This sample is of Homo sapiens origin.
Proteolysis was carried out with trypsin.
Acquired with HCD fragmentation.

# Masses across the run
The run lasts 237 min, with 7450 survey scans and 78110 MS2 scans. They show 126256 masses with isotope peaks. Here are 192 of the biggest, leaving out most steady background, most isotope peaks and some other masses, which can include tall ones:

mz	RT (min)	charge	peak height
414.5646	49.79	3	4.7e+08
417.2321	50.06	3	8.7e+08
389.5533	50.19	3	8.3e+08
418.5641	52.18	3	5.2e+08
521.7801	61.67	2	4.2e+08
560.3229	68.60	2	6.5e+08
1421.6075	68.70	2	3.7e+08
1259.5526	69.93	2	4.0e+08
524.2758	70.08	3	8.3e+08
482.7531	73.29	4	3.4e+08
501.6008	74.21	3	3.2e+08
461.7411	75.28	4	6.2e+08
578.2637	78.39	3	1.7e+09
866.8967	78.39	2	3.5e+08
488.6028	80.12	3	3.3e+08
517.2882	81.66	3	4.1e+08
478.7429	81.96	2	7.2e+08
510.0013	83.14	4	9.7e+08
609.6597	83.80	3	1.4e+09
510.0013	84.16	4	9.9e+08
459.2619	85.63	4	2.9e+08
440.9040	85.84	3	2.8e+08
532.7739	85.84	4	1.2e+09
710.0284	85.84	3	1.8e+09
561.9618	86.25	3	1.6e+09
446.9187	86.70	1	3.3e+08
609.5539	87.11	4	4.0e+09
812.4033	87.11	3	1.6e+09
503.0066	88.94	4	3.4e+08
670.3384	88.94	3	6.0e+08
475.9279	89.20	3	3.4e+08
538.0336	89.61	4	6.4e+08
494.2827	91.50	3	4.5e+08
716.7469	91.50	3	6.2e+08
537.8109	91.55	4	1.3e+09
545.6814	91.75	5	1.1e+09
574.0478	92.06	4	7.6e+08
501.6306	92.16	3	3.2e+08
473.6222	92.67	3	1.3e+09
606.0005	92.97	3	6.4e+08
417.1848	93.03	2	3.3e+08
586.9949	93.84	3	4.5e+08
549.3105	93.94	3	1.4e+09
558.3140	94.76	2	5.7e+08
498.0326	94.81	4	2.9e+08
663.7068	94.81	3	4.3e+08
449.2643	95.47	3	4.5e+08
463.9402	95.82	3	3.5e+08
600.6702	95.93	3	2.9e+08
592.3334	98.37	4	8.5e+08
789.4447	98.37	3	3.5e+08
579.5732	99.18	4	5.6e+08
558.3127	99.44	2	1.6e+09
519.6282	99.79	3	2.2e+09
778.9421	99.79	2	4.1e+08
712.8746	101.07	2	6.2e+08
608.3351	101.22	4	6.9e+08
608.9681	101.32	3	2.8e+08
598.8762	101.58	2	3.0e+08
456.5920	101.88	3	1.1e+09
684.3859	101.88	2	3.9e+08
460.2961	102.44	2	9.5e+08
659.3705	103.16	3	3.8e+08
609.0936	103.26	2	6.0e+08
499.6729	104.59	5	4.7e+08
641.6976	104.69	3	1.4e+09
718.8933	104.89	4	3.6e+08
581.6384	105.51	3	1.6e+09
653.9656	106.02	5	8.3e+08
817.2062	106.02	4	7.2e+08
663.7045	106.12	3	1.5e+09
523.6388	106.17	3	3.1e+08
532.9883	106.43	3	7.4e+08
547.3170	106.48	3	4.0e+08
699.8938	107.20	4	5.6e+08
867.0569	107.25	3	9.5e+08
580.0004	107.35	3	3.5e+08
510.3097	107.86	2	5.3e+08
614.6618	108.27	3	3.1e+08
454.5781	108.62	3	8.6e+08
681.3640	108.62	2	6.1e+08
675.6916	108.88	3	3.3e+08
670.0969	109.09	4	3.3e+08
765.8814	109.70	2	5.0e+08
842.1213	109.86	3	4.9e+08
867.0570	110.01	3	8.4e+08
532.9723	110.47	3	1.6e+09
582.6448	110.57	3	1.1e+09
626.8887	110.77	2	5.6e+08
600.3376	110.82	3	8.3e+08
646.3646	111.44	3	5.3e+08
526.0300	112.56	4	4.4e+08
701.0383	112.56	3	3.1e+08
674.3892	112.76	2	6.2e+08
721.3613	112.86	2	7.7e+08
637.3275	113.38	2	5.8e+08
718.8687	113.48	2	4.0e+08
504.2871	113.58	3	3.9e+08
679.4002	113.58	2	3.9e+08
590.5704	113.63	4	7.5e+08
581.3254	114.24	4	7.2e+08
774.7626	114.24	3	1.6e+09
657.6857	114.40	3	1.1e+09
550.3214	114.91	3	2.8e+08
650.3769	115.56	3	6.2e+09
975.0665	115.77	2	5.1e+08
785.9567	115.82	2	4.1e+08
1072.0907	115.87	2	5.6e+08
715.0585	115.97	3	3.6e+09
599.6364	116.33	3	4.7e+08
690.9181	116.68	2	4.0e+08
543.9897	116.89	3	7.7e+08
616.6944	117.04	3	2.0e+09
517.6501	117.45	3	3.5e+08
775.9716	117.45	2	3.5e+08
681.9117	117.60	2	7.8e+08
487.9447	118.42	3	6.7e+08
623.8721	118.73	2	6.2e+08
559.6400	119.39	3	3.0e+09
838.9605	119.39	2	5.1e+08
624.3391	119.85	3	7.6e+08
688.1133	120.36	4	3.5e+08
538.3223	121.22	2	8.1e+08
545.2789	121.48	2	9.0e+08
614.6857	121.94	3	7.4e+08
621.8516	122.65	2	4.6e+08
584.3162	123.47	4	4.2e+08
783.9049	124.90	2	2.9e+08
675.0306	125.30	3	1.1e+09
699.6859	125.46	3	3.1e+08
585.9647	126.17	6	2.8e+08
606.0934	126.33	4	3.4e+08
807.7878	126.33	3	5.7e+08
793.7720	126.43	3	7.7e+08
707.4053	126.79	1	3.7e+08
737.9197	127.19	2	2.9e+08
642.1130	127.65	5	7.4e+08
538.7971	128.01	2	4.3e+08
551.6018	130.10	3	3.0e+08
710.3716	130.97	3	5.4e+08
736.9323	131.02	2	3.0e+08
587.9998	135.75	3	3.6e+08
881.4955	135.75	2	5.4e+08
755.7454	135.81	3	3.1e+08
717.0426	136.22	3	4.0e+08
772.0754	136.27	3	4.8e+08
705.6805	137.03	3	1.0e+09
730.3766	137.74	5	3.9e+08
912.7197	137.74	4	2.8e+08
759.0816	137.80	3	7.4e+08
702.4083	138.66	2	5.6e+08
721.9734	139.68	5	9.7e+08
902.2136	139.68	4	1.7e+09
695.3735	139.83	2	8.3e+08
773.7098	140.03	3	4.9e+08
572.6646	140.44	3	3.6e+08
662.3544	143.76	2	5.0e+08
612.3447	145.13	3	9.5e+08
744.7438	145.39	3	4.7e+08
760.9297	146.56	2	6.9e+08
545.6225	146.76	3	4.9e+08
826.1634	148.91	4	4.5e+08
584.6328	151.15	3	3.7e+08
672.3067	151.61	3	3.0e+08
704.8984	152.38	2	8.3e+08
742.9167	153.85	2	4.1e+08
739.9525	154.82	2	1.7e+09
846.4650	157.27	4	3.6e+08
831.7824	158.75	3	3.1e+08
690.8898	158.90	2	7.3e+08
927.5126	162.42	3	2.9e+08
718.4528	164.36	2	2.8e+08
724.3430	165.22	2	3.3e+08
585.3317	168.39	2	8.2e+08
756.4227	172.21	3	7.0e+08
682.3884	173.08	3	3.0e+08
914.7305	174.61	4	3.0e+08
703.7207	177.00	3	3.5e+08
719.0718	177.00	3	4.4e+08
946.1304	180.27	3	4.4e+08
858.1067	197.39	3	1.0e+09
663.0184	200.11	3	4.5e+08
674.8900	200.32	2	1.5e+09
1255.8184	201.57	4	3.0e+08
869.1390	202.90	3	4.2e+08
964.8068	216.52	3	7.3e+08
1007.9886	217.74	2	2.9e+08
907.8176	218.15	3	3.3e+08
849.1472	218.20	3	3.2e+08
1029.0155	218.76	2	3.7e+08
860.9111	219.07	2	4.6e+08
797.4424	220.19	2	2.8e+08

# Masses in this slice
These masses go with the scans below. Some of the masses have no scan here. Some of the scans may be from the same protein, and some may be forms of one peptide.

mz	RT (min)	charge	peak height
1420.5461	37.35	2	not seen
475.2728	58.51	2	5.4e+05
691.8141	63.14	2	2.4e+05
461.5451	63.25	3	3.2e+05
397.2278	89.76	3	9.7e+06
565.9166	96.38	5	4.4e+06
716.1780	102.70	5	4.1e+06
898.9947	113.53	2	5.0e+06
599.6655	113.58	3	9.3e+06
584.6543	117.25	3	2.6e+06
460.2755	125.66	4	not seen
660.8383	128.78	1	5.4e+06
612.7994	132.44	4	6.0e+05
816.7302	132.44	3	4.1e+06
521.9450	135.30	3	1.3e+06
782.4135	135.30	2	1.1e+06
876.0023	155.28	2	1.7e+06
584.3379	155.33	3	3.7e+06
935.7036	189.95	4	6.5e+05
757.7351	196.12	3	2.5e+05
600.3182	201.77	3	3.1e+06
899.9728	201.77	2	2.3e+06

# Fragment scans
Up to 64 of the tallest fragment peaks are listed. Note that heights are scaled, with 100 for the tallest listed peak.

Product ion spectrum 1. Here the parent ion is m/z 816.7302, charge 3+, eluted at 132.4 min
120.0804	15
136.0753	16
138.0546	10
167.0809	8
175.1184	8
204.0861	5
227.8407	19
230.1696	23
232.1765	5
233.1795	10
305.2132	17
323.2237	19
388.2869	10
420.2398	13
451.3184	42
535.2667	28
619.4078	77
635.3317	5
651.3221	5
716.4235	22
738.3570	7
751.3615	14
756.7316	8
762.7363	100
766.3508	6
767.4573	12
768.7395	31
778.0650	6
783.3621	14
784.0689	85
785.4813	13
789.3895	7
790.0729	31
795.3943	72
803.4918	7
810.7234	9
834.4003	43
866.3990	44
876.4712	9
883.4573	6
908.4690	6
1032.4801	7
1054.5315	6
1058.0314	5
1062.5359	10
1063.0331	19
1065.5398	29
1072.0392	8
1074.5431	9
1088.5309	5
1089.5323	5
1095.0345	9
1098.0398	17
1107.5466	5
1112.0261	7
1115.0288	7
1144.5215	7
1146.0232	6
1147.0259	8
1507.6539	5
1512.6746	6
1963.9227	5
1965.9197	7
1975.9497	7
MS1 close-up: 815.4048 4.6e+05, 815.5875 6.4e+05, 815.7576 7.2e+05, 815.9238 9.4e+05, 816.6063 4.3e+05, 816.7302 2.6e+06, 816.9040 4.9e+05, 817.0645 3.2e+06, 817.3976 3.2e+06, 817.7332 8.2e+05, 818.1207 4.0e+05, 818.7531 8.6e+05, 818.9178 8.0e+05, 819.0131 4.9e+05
Best match: (tmtpro)-DDGSSM(ox)SFYVRPS(ph)PAK(tmtpro) [highly likely]
Protein: Telomeric repeat-binding factor 2-interacting protein 1 (TERF2IP, Q9NYB0)
Matched peaks: 120.0804 [imm. F], 136.0753 [imm. Y], 305.2132 [cleaved tag], 420.2398 [b1], 451.3184 [y1], 535.2667 [b2], 619.4078 [y3], 738.3570 [a5], 766.3508 [b5], 783.3621 [b11(2+)], 784.0689 [p-H3PO4(3+)], 785.4813 [y5-H3PO4], 795.3943 [p-CH4SO(3+)], 810.7234 [p-H2O(3+)], 866.3990 [b13-H3PO4(2+)], 883.4573 [y5], 908.4690 [y14-H3PO4(2+)]

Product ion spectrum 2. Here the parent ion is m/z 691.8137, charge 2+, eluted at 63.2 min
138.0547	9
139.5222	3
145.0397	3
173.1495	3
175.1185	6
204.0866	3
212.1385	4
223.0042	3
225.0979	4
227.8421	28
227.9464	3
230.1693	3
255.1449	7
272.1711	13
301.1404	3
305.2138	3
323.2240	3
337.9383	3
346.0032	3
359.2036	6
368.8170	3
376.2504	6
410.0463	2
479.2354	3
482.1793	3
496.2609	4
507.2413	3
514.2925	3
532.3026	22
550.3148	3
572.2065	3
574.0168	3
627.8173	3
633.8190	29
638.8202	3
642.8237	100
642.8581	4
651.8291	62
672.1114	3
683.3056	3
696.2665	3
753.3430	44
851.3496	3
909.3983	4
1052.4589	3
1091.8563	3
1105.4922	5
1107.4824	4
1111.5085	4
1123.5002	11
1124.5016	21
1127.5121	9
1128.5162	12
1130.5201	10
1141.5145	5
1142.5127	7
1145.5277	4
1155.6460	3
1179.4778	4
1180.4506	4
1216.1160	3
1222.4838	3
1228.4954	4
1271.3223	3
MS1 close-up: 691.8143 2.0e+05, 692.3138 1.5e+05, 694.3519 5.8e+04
Best match: (tmtpro)-ASS(ph)PC(cam)HSPR [highly likely]
Protein: Kinesin-like protein KIF18B (KIF18B, Q86Y91)
Matched peaks: 175.1185 [y1], 225.0979 [internal HS], 255.1449 [y2-NH3], 272.1711 [y2], 305.2138 [cleaved tag], 359.2036 [y3], 376.2504 [b1], 479.2354 [y4-NH3], 482.1793 [internal PC(cam)HS], 496.2609 [y4], 507.2413 [b7-H3PO4(2+)], 532.3026 [b3-H3PO4], 642.8237 [p-H3PO4(2+)], 683.3056 [p-NH3(2+)], 753.3430 [y6], 909.3983 [y8-H3PO4]

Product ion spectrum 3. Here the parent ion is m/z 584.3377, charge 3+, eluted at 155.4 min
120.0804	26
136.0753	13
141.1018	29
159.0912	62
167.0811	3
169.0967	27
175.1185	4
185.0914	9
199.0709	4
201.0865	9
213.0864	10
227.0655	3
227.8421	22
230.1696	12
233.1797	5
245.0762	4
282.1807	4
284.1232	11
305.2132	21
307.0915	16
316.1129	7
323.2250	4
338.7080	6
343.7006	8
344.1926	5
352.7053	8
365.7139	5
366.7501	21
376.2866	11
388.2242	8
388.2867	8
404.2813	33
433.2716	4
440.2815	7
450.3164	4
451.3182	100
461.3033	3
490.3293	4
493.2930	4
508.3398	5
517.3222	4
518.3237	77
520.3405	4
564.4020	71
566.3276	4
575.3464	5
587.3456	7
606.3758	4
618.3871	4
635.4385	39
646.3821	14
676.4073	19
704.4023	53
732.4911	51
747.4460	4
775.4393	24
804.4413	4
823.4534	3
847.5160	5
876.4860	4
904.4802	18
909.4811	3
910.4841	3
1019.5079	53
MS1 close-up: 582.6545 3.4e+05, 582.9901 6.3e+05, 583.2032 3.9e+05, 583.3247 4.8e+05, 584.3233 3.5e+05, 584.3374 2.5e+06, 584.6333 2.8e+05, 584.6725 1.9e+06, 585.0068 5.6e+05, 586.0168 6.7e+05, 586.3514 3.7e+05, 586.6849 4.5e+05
Best match: (tmtpro)-VNWAEDPALK(tmtpro) [almost certain]
Protein: Centromere protein H (CENPH, Q9H3R5)
Matched peaks: 141.1018 [internal PA-CO], 159.0912 [imm. W], 169.0967 [internal PA], 185.0914 [internal DP-CO], 201.0865 [internal AE], 213.0864 [internal DP], 227.0655 [internal ED-H2O], 245.0762 [internal ED], 282.1807 [internal PAL], 284.1232 [internal DPA], 305.2132 [cleaved tag], 316.1129 [internal AED], 366.7501 [y4(2+)], 376.2866 [a1], 404.2813 [b1], 451.3182 [y1], 490.3293 [a2], 518.3237 [b2], 564.4020 [y2], 635.4385 [y3], 676.4073 [a3], 704.4023 [b3], 732.4911 [y4], 747.4460 [a4], 775.4393 [b4], 847.5160 [y5], 876.4860 [a5], 904.4802 [b5], 1019.5079 [b6]

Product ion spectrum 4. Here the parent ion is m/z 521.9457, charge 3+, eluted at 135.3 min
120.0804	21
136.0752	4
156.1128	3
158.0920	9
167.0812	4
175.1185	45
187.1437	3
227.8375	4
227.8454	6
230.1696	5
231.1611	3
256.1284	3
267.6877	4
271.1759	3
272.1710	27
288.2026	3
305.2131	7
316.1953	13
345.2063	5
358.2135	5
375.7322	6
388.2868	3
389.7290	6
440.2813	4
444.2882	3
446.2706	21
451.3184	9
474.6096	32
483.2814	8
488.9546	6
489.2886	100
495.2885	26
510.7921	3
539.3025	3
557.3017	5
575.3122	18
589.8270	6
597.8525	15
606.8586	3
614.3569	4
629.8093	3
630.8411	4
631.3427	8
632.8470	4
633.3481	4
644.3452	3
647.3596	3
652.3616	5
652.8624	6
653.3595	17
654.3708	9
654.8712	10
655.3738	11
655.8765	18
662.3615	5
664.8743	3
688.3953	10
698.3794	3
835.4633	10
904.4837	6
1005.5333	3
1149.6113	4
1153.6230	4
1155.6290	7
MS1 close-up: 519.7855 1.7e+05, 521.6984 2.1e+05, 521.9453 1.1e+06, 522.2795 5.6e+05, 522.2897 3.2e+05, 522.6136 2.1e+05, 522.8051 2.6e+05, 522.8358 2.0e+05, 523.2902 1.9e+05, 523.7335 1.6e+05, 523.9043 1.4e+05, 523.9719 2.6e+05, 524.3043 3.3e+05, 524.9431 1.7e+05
Best match: (tmtpro)-RTS(ph)FLEGTLR [highly likely]; alternatively (tmtpro)-RT(ph)SFLEGTLR [less likely]
Too few site-determining ions to place the modification firmly.
Protein: Unconventional myosin-X (MYO10, Q9HD67)
Matched peaks (top candidate): 120.0804 [imm. F], 158.0920 [y1-NH3], 175.1185 [y1], 231.1611 [b1(2+)], 271.1759 [y2-NH3], 288.2026 [y2], 305.2131 [cleaved tag], 316.1953 [b3-H3PO4(2+)], 389.7290 [b4-H3PO4(2+)], 446.2706 [y4], 489.2886 [p-H3PO4(3+)], 510.7921 [b6-H3PO4(2+)], 539.3025 [b7-H3PO4(2+)], 557.3017 [y5-H2O], 575.3122 [y5], 589.8270 [b8-H3PO4(2+)], 629.8093 [b8-H2O(2+)], 688.3953 [y6], 835.4633 [y7], 904.4837 [y8-H3PO4], 1005.5333 [y9-H3PO4]

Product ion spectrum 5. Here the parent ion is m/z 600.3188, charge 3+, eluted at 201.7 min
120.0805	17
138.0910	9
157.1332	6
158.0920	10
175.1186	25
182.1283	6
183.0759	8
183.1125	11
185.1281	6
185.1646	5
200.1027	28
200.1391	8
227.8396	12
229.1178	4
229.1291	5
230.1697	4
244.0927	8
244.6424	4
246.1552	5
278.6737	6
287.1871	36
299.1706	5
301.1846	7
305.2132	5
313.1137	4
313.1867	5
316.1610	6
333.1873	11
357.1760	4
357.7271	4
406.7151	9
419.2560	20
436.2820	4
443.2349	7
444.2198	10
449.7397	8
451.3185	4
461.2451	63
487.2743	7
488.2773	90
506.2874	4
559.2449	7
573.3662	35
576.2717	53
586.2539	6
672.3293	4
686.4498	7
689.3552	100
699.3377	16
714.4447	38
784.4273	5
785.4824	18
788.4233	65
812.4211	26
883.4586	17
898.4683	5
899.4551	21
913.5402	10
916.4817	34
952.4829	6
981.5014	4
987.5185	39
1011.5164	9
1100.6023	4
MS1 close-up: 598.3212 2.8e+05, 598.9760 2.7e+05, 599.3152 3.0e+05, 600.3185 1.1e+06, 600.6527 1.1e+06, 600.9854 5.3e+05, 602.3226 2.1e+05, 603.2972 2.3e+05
Best match: (tmtpro)-NS(ph)ILAQVLDQSAR [almost certain]
Protein: Programmed cell death protein 5 (PDCD5, O14737)
Matched peaks: 157.1332 [internal LA-CO], 158.0920 [y1-NH3], 175.1186 [y1], 185.1281 [internal LA], 200.1027 [internal AQ], 229.1178 [internal LD], 229.1291 [y2-NH3], 244.0927 [internal DQ], 246.1552 [y2], 299.1706 [internal AQV], 305.2132 [cleaved tag], 313.1867 [internal LAQ], 316.1610 [y3-NH3], 333.1873 [y3], 357.1760 [internal LDQ], 419.2560 [b1], 443.2349 [y4-H2O], 444.2198 [y4-NH3], 449.7397 [y8-H2O(2+)], 461.2451 [y4], 488.2773 [b2-H3PO4], 559.2449 [y5-NH3], 576.2717 [y5], 586.2539 [b2], 672.3293 [y6-NH3], 689.3552 [y6], 699.3377 [b3], 714.4447 [b4-H3PO4], 784.4273 [a4], 785.4824 [b5-H3PO4], 788.4233 [y7], 812.4211 [b4], 883.4586 [b5], 898.4683 [y8-H2O], 899.4551 [y8-NH3], 913.5402 [b6-H3PO4], 916.4817 [y8], 987.5185 [y9], 1011.5164 [b6], 1100.6023 [y10]

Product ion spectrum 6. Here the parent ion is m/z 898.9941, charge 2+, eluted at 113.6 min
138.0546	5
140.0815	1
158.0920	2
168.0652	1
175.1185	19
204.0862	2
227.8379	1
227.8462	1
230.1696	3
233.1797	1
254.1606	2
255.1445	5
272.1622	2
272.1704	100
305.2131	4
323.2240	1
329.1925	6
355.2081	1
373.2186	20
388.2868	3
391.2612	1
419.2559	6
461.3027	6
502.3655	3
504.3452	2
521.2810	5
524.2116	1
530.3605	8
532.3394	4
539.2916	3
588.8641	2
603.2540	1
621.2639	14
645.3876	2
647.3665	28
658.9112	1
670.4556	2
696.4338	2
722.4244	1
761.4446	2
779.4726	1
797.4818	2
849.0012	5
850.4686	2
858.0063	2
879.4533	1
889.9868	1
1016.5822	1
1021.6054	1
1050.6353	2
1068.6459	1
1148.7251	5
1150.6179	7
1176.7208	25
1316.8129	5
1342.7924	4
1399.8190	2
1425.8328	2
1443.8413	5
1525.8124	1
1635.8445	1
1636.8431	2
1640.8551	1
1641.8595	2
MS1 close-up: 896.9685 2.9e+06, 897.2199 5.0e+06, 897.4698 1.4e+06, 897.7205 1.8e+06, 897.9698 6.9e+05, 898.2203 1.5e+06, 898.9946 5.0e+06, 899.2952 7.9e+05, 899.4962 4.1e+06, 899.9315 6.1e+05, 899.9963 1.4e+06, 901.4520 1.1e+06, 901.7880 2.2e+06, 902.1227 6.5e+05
Best match: (tmtpro)-NIDPK(tmtpro)PC(triox)TPR [highly likely]
Protein: DAZ-associated protein 1 (DAZAP1, Q96EP5)
Matched peaks: 158.0920 [y1-NH3], 175.1185 [y1], 254.1606 [y2-H2O], 255.1445 [y2-NH3], 272.1704 [y2], 305.2131 [cleaved tag], 355.2081 [y3-H2O], 373.2186 [y3], 391.2612 [a1], 419.2559 [b1], 502.3655 [internal PK(tmtpro)-CO], 504.3452 [a2], 524.2116 [y4], 530.3605 [internal PK(tmtpro)], 532.3394 [b2], 588.8641 [b5(2+)], 603.2540 [y5-H2O], 621.2639 [y5], 645.3876 [internal DPK(tmtpro)], 647.3665 [b3], 879.4533 [internal PK(tmtpro)PC(triox)T], 889.9868 [p-H2O(2+)], 1148.7251 [a5], 1150.6179 [y7], 1176.7208 [b5], 1525.8124 [b8]

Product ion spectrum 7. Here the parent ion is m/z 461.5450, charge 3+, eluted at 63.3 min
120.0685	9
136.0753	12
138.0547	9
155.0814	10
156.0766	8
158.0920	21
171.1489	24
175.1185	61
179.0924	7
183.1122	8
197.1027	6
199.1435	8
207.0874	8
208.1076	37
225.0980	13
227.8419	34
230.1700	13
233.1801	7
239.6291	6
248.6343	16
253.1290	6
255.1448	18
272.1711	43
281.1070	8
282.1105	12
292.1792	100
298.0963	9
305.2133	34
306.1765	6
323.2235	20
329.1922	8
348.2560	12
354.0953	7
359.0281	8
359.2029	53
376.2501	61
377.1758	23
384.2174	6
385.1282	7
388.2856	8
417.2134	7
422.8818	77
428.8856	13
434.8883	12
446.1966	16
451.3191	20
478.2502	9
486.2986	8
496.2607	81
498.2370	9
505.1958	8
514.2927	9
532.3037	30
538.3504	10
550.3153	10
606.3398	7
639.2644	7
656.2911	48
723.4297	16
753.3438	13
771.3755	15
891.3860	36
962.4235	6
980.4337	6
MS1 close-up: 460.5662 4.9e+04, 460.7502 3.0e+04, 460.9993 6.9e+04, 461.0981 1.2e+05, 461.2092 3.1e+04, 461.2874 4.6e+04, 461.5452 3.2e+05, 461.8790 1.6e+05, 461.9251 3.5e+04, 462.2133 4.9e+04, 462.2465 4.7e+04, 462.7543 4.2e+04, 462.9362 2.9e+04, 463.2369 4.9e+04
The same neutral mass as scan 2, in a different charge state and at about the same time. Recurring here: scan 2's b1, y1, y2, y3, y4 and y6.
Best match: (tmtpro)-ASS(ph)PC(cam)HSPR [more likely than not]; alternatively (tmtpro)-AS(ph)SPC(cam)HSPR [less likely]
Too few site-determining ions to place the modification firmly.
Protein: Kinesin-like protein KIF18B (KIF18B, Q86Y91)
Matched peaks (top candidate): 158.0920 [y1-NH3], 175.1185 [y1], 197.1027 [internal HS-CO], 207.0874 [internal HS-H2O], 225.0980 [internal HS], 239.6291 [y4-H2O(2+)], 248.6343 [y4(2+)], 255.1448 [y2-NH3], 272.1711 [y2], 298.0963 [internal C(cam)H], 305.2133 [cleaved tag], 348.2560 [a1], 359.2029 [y3], 376.2501 [b1], 377.1758 [y6(2+)], 385.1282 [internal C(cam)HS], 428.8856 [p-H3PO4(3+)], 478.2502 [y4-H2O], 496.2607 [y4], 532.3037 [b3-H3PO4], 639.2644 [y5-NH3], 656.2911 [y5], 753.3438 [y6]

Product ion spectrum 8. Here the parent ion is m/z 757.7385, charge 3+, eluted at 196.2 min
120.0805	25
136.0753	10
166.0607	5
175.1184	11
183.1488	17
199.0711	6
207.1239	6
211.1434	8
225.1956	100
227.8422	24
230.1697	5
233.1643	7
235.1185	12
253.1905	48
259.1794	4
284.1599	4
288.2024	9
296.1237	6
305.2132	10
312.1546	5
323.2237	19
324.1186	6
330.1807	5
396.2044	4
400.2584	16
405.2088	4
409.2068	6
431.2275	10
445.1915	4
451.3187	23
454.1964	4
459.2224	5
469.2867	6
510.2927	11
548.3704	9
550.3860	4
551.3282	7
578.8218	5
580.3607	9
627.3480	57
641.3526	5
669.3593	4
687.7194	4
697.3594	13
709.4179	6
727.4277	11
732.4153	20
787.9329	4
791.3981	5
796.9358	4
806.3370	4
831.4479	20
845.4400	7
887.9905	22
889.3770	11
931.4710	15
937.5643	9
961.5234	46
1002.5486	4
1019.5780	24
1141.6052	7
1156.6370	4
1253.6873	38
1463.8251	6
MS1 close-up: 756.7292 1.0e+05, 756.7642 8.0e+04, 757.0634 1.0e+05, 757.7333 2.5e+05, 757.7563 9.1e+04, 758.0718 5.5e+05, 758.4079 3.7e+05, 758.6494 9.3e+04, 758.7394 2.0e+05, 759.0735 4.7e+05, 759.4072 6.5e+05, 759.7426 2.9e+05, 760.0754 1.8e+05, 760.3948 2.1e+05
Best match: (tmtpro)-GSY(ph)NTVLSQPLFEK(tmtpro) [about even]
Protein: Protein FAM171A1 (FAM171A1, Q5VUB5), if the peptide is right
Matched peaks: 120.0805 [imm. F], 136.0753 [imm. Y], 305.2132 [cleaved tag], 451.3187 [y1], 469.2867 [y5(2+)], 580.3607 [y2], 709.4179 [y3-H2O], 727.4277 [y3], 806.3370 [b4], 889.3770 [b5-H2O], 937.5643 [y5]

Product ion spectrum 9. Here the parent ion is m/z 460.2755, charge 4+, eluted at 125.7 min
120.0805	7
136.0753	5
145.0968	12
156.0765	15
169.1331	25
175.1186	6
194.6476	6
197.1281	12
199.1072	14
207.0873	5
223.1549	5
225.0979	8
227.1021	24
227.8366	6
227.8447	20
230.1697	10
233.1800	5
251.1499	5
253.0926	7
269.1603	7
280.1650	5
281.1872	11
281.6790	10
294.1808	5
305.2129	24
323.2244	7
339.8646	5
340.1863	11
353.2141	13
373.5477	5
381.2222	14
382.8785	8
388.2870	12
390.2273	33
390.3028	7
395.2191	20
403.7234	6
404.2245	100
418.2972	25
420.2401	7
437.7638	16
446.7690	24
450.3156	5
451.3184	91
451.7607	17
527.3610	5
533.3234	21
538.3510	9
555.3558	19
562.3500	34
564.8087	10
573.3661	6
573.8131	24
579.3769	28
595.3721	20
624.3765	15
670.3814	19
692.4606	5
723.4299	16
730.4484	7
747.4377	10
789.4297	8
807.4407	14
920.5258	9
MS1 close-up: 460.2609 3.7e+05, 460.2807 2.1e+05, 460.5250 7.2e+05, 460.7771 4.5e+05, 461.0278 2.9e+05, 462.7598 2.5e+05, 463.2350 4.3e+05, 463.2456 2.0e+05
Best match: (tmtpro)-IHN(deam)HLPEIQK(tmtpro) [almost certain]
Protein: Mitochondrial inner membrane protein OXA1L (OXA1L, Q15070)
Matched peaks: 199.1072 [internal PE-CO], 223.1549 [internal HL-CO], 225.0979 [internal HN(deam)-CO], 227.1021 [internal PE], 251.1499 [internal HL], 253.0926 [internal HN(deam)], 281.6790 [y2-NH3(2+)], 305.2129 [cleaved tag], 339.8646 [b6(3+)], 340.1863 [internal LPE], 382.8785 [b7(3+)], 390.3028 [a1], 395.2191 [b4-H2O(2+)], 404.2245 [b4(2+)], 418.2972 [b1], 451.3184 [y1], 451.7607 [b5-H2O(2+)], 527.3610 [a2], 555.3558 [b2], 562.3500 [y2-NH3], 564.8087 [b7-H2O(2+)], 573.8131 [b7(2+)], 579.3769 [y2], 670.3814 [b3], 692.4606 [y3], 789.4297 [b4-H2O], 807.4407 [b4], 920.5258 [b5]

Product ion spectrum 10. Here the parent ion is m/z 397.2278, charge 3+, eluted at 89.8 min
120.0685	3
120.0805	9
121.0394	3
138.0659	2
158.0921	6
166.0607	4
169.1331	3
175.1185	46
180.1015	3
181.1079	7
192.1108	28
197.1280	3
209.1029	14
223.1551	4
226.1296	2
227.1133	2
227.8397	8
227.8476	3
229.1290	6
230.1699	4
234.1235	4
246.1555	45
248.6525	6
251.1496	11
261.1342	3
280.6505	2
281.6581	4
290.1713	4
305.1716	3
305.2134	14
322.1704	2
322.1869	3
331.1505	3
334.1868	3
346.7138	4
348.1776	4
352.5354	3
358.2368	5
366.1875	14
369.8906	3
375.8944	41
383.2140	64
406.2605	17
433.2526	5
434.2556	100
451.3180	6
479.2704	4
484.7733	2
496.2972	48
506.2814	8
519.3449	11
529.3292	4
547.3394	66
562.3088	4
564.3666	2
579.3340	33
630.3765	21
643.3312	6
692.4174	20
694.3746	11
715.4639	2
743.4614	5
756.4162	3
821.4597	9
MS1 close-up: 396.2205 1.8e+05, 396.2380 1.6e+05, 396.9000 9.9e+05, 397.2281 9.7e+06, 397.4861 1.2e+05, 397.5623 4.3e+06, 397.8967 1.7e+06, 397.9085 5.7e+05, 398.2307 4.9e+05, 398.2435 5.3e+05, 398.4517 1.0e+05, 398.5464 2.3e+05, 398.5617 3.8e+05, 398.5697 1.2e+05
Best match: (tmtpro)-ELM(ox)LHAR [almost certain]
Protein: Isoform 3 of All-trans retinoic acid-induced differentiation factor (ATRAID, Q6UW56-3) (or a close relative)
Matched peaks: 158.0921 [y1-NH3], 175.1185 [y1], 181.1079 [internal HA-CO], 192.1108 [y3(2+)], 209.1029 [internal HA], 223.1551 [internal LH-CO], 229.1290 [y2-NH3], 246.1555 [y2], 248.6525 [y4(2+)], 251.1496 [internal LH], 290.1713 [y5-CH4SO(2+)], 305.2134 [cleaved tag], 322.1704 [y5(2+)], 322.1869 [internal LHA], 366.1875 [y3-NH3], 375.8944 [p-CH4SO(3+)], 383.2140 [y3], 406.2605 [a1], 434.2556 [b1], 479.2704 [y4-NH3], 496.2972 [y4], 519.3449 [a2], 529.3292 [b2-H2O], 547.3394 [b2], 579.3340 [y5-CH4SO], 630.3765 [b3-CH4SO], 643.3312 [y5], 692.4174 [y6-CH4SO], 694.3746 [b3], 743.4614 [b4-CH4SO], 756.4162 [y6]

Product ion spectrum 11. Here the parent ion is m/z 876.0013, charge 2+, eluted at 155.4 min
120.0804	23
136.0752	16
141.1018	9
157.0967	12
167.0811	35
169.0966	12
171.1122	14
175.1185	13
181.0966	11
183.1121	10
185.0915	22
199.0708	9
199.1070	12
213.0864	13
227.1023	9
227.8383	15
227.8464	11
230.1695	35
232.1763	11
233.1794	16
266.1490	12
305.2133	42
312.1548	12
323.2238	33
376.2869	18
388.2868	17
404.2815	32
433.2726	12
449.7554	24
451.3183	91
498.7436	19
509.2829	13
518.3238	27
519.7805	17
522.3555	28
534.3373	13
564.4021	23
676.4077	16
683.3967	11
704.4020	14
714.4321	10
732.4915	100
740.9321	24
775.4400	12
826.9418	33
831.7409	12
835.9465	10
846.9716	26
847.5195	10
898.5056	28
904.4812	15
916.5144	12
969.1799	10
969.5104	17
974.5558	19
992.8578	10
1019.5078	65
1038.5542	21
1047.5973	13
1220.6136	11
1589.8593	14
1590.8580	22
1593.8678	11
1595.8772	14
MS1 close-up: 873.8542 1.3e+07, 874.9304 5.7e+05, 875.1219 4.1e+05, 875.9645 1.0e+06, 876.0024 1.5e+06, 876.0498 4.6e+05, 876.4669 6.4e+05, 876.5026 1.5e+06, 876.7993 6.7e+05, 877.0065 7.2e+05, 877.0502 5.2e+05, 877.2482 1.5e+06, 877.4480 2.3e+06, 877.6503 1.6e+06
Same neutral mass as scan 3, at another charge and at about the same time. Recurring here: that scan's b3, b4, b5, b6, y1, y2, y4 and y5.
Best match: (tmtpro)-VNWAEDPALK(tmtpro) [almost certain]
Protein: Centromere protein H (CENPH, Q9H3R5)
Matched peaks: 305.2133 [cleaved tag], 376.2869 [a1], 404.2815 [b1], 451.3183 [y1], 518.3238 [b2], 564.4021 [y2], 676.4077 [a3], 704.4020 [b3], 732.4915 [y4], 775.4400 [b4], 847.5195 [y5], 904.4812 [b5], 1019.5078 [b6], 1047.5973 [y7]

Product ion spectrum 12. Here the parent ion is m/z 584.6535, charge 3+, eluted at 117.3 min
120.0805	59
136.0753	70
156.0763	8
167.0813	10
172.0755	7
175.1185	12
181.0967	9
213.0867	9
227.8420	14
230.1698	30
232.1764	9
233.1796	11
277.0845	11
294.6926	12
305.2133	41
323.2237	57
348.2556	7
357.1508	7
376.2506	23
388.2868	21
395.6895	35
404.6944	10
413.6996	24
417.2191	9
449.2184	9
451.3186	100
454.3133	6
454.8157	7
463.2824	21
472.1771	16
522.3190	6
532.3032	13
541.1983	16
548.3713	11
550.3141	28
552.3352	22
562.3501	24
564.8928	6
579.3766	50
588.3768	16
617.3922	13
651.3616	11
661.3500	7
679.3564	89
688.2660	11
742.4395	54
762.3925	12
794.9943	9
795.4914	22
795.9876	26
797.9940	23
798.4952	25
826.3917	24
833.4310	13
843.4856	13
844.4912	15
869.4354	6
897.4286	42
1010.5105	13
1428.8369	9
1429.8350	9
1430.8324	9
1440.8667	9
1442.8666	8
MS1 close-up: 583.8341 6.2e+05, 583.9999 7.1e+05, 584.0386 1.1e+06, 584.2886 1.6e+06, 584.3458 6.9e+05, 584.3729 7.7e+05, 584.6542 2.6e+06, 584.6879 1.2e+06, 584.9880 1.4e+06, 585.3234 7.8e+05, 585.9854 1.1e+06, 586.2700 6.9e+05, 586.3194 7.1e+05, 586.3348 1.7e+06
Best match: (tmtpro)-ASSEM(ox)ALYQK(tmtpro) [almost certain]
Protein: Mitochondrial inner membrane protein OXA1L (OXA1L, Q15070)
Matched peaks: 136.0753 [imm. Y], 277.0845 [internal EM(ox)], 305.2133 [cleaved tag], 348.2556 [a1], 376.2506 [b1], 451.3186 [y1], 463.2824 [b2], 522.3190 [a3], 532.3032 [b3-H2O], 550.3141 [b3], 562.3501 [y2-NH3], 579.3766 [y2], 651.3616 [a4], 661.3500 [b4-H2O], 679.3564 [b4], 742.4395 [y3], 762.3925 [b5-CH4SO], 826.3917 [b5], 833.4310 [b6-CH4SO], 869.4354 [a6], 897.4286 [b6], 1010.5105 [b7]

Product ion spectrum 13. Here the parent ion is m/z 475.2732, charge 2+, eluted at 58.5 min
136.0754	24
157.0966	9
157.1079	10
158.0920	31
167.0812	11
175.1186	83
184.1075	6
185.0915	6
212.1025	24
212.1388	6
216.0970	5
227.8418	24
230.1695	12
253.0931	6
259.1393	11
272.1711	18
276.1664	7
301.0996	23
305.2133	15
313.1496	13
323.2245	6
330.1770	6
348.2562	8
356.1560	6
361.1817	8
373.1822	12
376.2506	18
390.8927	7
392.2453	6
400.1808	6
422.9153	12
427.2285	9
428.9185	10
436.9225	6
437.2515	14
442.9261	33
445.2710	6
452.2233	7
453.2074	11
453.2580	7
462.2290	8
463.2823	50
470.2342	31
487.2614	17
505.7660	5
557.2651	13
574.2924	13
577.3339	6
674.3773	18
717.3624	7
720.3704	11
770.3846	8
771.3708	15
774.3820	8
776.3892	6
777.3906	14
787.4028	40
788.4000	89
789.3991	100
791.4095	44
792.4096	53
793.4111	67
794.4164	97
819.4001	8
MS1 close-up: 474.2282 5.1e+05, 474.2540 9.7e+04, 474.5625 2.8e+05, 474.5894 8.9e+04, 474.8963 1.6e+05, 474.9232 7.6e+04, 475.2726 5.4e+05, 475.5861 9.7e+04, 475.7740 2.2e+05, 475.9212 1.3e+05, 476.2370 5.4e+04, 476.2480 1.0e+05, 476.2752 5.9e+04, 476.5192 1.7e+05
Best match: unassigned

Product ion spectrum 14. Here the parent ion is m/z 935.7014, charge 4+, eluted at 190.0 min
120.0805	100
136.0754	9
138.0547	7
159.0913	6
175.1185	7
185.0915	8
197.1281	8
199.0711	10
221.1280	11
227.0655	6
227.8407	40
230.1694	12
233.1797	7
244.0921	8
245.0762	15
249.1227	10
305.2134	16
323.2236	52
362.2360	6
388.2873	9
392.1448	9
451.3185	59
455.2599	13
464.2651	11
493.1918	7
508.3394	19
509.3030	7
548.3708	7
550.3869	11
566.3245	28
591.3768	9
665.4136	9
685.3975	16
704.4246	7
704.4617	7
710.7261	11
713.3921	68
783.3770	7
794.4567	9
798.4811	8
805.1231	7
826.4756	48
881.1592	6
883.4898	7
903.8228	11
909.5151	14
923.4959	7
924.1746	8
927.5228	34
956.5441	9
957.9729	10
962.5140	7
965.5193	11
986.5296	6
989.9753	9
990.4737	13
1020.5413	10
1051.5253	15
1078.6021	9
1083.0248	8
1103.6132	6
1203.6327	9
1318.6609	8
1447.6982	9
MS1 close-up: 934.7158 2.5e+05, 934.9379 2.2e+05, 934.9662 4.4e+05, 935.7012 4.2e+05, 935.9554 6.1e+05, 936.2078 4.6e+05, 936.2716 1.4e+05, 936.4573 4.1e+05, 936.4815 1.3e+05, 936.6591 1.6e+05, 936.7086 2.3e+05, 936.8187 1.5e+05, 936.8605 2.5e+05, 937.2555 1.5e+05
Best match: (tmtpro)-GFGFITFEDEQSVDQAVNM(ox)HFHDIM(ox)GK(tmtpro) [almost certain]
Protein: DAZ-associated protein 1 (DAZAP1, Q96EP5)
Matched peaks: 120.0805 [imm. F], 221.1280 [internal TF-CO], 227.0655 [internal ED-H2O], 244.0921 [internal DQ], 245.0762 [internal ED], 249.1227 [internal TF], 305.2134 [cleaved tag], 362.2360 [b1], 392.1448 [internal FED], 451.3185 [y1], 493.1918 [internal TFED], 508.3394 [y2], 509.3030 [b2], 566.3245 [b3], 591.3768 [y3-CH4SO], 685.3975 [a4], 704.4617 [y4-CH4SO], 713.3921 [b4], 783.3770 [y10(2+)], 798.4811 [a5], 826.4756 [b5], 883.4898 [y5], 909.5151 [b6-H2O], 927.5228 [b6], 956.5441 [y6-CH4SO], 957.9729 [y14-CH4SO(2+)], 989.9753 [y14(2+)], 990.4737 [y14(2+) M+1], 1020.5413 [y6], 1083.0248 [y16(2+)], 1103.6132 [y7-CH4SO], 1203.6327 [b8], 1318.6609 [b9], 1447.6982 [b10]

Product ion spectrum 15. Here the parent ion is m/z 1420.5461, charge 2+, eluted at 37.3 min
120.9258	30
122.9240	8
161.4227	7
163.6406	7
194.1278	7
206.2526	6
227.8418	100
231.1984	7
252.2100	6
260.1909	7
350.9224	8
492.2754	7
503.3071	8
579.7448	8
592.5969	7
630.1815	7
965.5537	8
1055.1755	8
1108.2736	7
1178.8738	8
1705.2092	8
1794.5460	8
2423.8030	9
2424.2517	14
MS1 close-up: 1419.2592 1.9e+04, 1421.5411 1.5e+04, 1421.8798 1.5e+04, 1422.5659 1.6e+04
Best match: no reliable match

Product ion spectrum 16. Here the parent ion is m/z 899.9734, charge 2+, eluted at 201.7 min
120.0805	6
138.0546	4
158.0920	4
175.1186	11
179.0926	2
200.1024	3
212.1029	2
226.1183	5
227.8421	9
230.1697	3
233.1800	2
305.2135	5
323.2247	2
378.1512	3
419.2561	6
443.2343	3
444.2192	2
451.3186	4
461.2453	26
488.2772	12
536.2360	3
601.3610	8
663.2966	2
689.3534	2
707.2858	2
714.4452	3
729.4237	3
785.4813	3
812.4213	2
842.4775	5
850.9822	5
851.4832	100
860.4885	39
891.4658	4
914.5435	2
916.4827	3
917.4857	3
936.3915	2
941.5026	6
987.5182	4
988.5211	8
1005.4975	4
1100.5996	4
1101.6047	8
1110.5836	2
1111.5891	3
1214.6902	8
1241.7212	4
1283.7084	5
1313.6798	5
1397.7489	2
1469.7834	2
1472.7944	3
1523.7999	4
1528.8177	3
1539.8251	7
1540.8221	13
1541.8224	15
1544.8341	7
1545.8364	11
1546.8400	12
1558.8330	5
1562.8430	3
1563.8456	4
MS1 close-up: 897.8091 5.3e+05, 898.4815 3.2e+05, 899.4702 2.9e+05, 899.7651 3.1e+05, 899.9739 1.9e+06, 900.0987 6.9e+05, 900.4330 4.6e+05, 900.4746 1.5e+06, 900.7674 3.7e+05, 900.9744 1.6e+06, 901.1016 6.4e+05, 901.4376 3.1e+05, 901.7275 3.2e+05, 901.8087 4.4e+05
The same neutral mass as scan 5, at another charge and at about the same time. Recurring here: that scan's b1, b4, y1, y4, y6, y8, y9 and y10.
Best match: (tmtpro)-NS(ph)ILAQVLDQSAR [almost certain]
Protein: Programmed cell death protein 5 (PDCD5, O14737)
Matched peaks: 158.0920 [y1-NH3], 175.1186 [y1], 305.2135 [cleaved tag], 419.2561 [b1], 443.2343 [y4-H2O], 444.2192 [y4-NH3], 461.2453 [y4], 488.2772 [b2-H3PO4], 601.3610 [b3-H3PO4], 689.3534 [y6], 714.4452 [b4-H3PO4], 785.4813 [b5-H3PO4], 812.4213 [b4], 850.9822 [p-H3PO4(2+)], 916.4827 [y8], 987.5182 [y9], 1100.5996 [y10], 1110.5836 [b7]

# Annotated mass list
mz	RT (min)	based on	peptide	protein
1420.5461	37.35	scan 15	unassigned	-
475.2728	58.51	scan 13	unassigned	-
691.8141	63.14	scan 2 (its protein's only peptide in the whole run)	(tmtpro)-ASS(ph)PC(cam)HSPR	KIF18B (rests on one peptide)
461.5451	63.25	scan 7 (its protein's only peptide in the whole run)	(tmtpro)-ASS(ph)PC(cam)HSPR (site uncertain)	KIF18B (rests on one peptide)
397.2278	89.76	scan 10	(tmtpro)-ELM(ox)LHAR	ATRAID (or a close relative)
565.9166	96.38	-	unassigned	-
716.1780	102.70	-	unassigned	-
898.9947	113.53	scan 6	(tmtpro)-NIDPK(tmtpro)PC(triox)TPR	DAZAP1
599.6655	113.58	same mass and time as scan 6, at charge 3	(tmtpro)-NIDPK(tmtpro)PC(triox)TPR	DAZAP1
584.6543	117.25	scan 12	(tmtpro)-ASSEM(ox)ALYQK(tmtpro)	OXA1L
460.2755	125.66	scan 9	(tmtpro)-IHN(deam)HLPEIQK(tmtpro)	OXA1L
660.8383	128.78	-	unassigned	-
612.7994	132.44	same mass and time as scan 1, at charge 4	(tmtpro)-DDGSSM(ox)SFYVRPS(ph)PAK(tmtpro)	TERF2IP
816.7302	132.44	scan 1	(tmtpro)-DDGSSM(ox)SFYVRPS(ph)PAK(tmtpro)	TERF2IP
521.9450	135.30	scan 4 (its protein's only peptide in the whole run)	(tmtpro)-RTS(ph)FLEGTLR (site uncertain)	MYO10 (rests on one peptide)
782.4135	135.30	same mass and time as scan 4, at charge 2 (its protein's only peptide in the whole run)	(tmtpro)-RTS(ph)FLEGTLR (site uncertain)	MYO10 (rests on one peptide)
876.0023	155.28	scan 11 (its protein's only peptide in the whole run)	(tmtpro)-VNWAEDPALK(tmtpro)	CENPH (rests on one peptide)
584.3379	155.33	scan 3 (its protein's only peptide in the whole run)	(tmtpro)-VNWAEDPALK(tmtpro)	CENPH (rests on one peptide)
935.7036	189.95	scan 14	(tmtpro)-GFGFITFEDEQSVDQAVNM(ox)HFHDIM(ox)GK(tmtpro)	DAZAP1
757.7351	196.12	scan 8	(tmtpro)-GSY(ph)NTVLSQPLFEK(tmtpro) (only a guess)	FAM171A1, if the peptide is right
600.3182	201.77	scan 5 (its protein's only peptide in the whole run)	(tmtpro)-NS(ph)ILAQVLDQSAR	PDCD5 (rests on one peptide)
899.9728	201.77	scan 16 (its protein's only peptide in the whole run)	(tmtpro)-NS(ph)ILAQVLDQSAR	PDCD5 (rests on one peptide)

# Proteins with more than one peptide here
- Scans 6 and 14: 2 peptides of DAZ-associated protein 1 (DAZAP1, Q96EP5). These scans cover residues 79-88 and 155-181 of its 407 residues.
- Scans 9 and 12: 2 peptides of Mitochondrial inner membrane protein OXA1L (OXA1L, Q15070). These scans cover residues 169-178 and 198-207 of its 435 residues.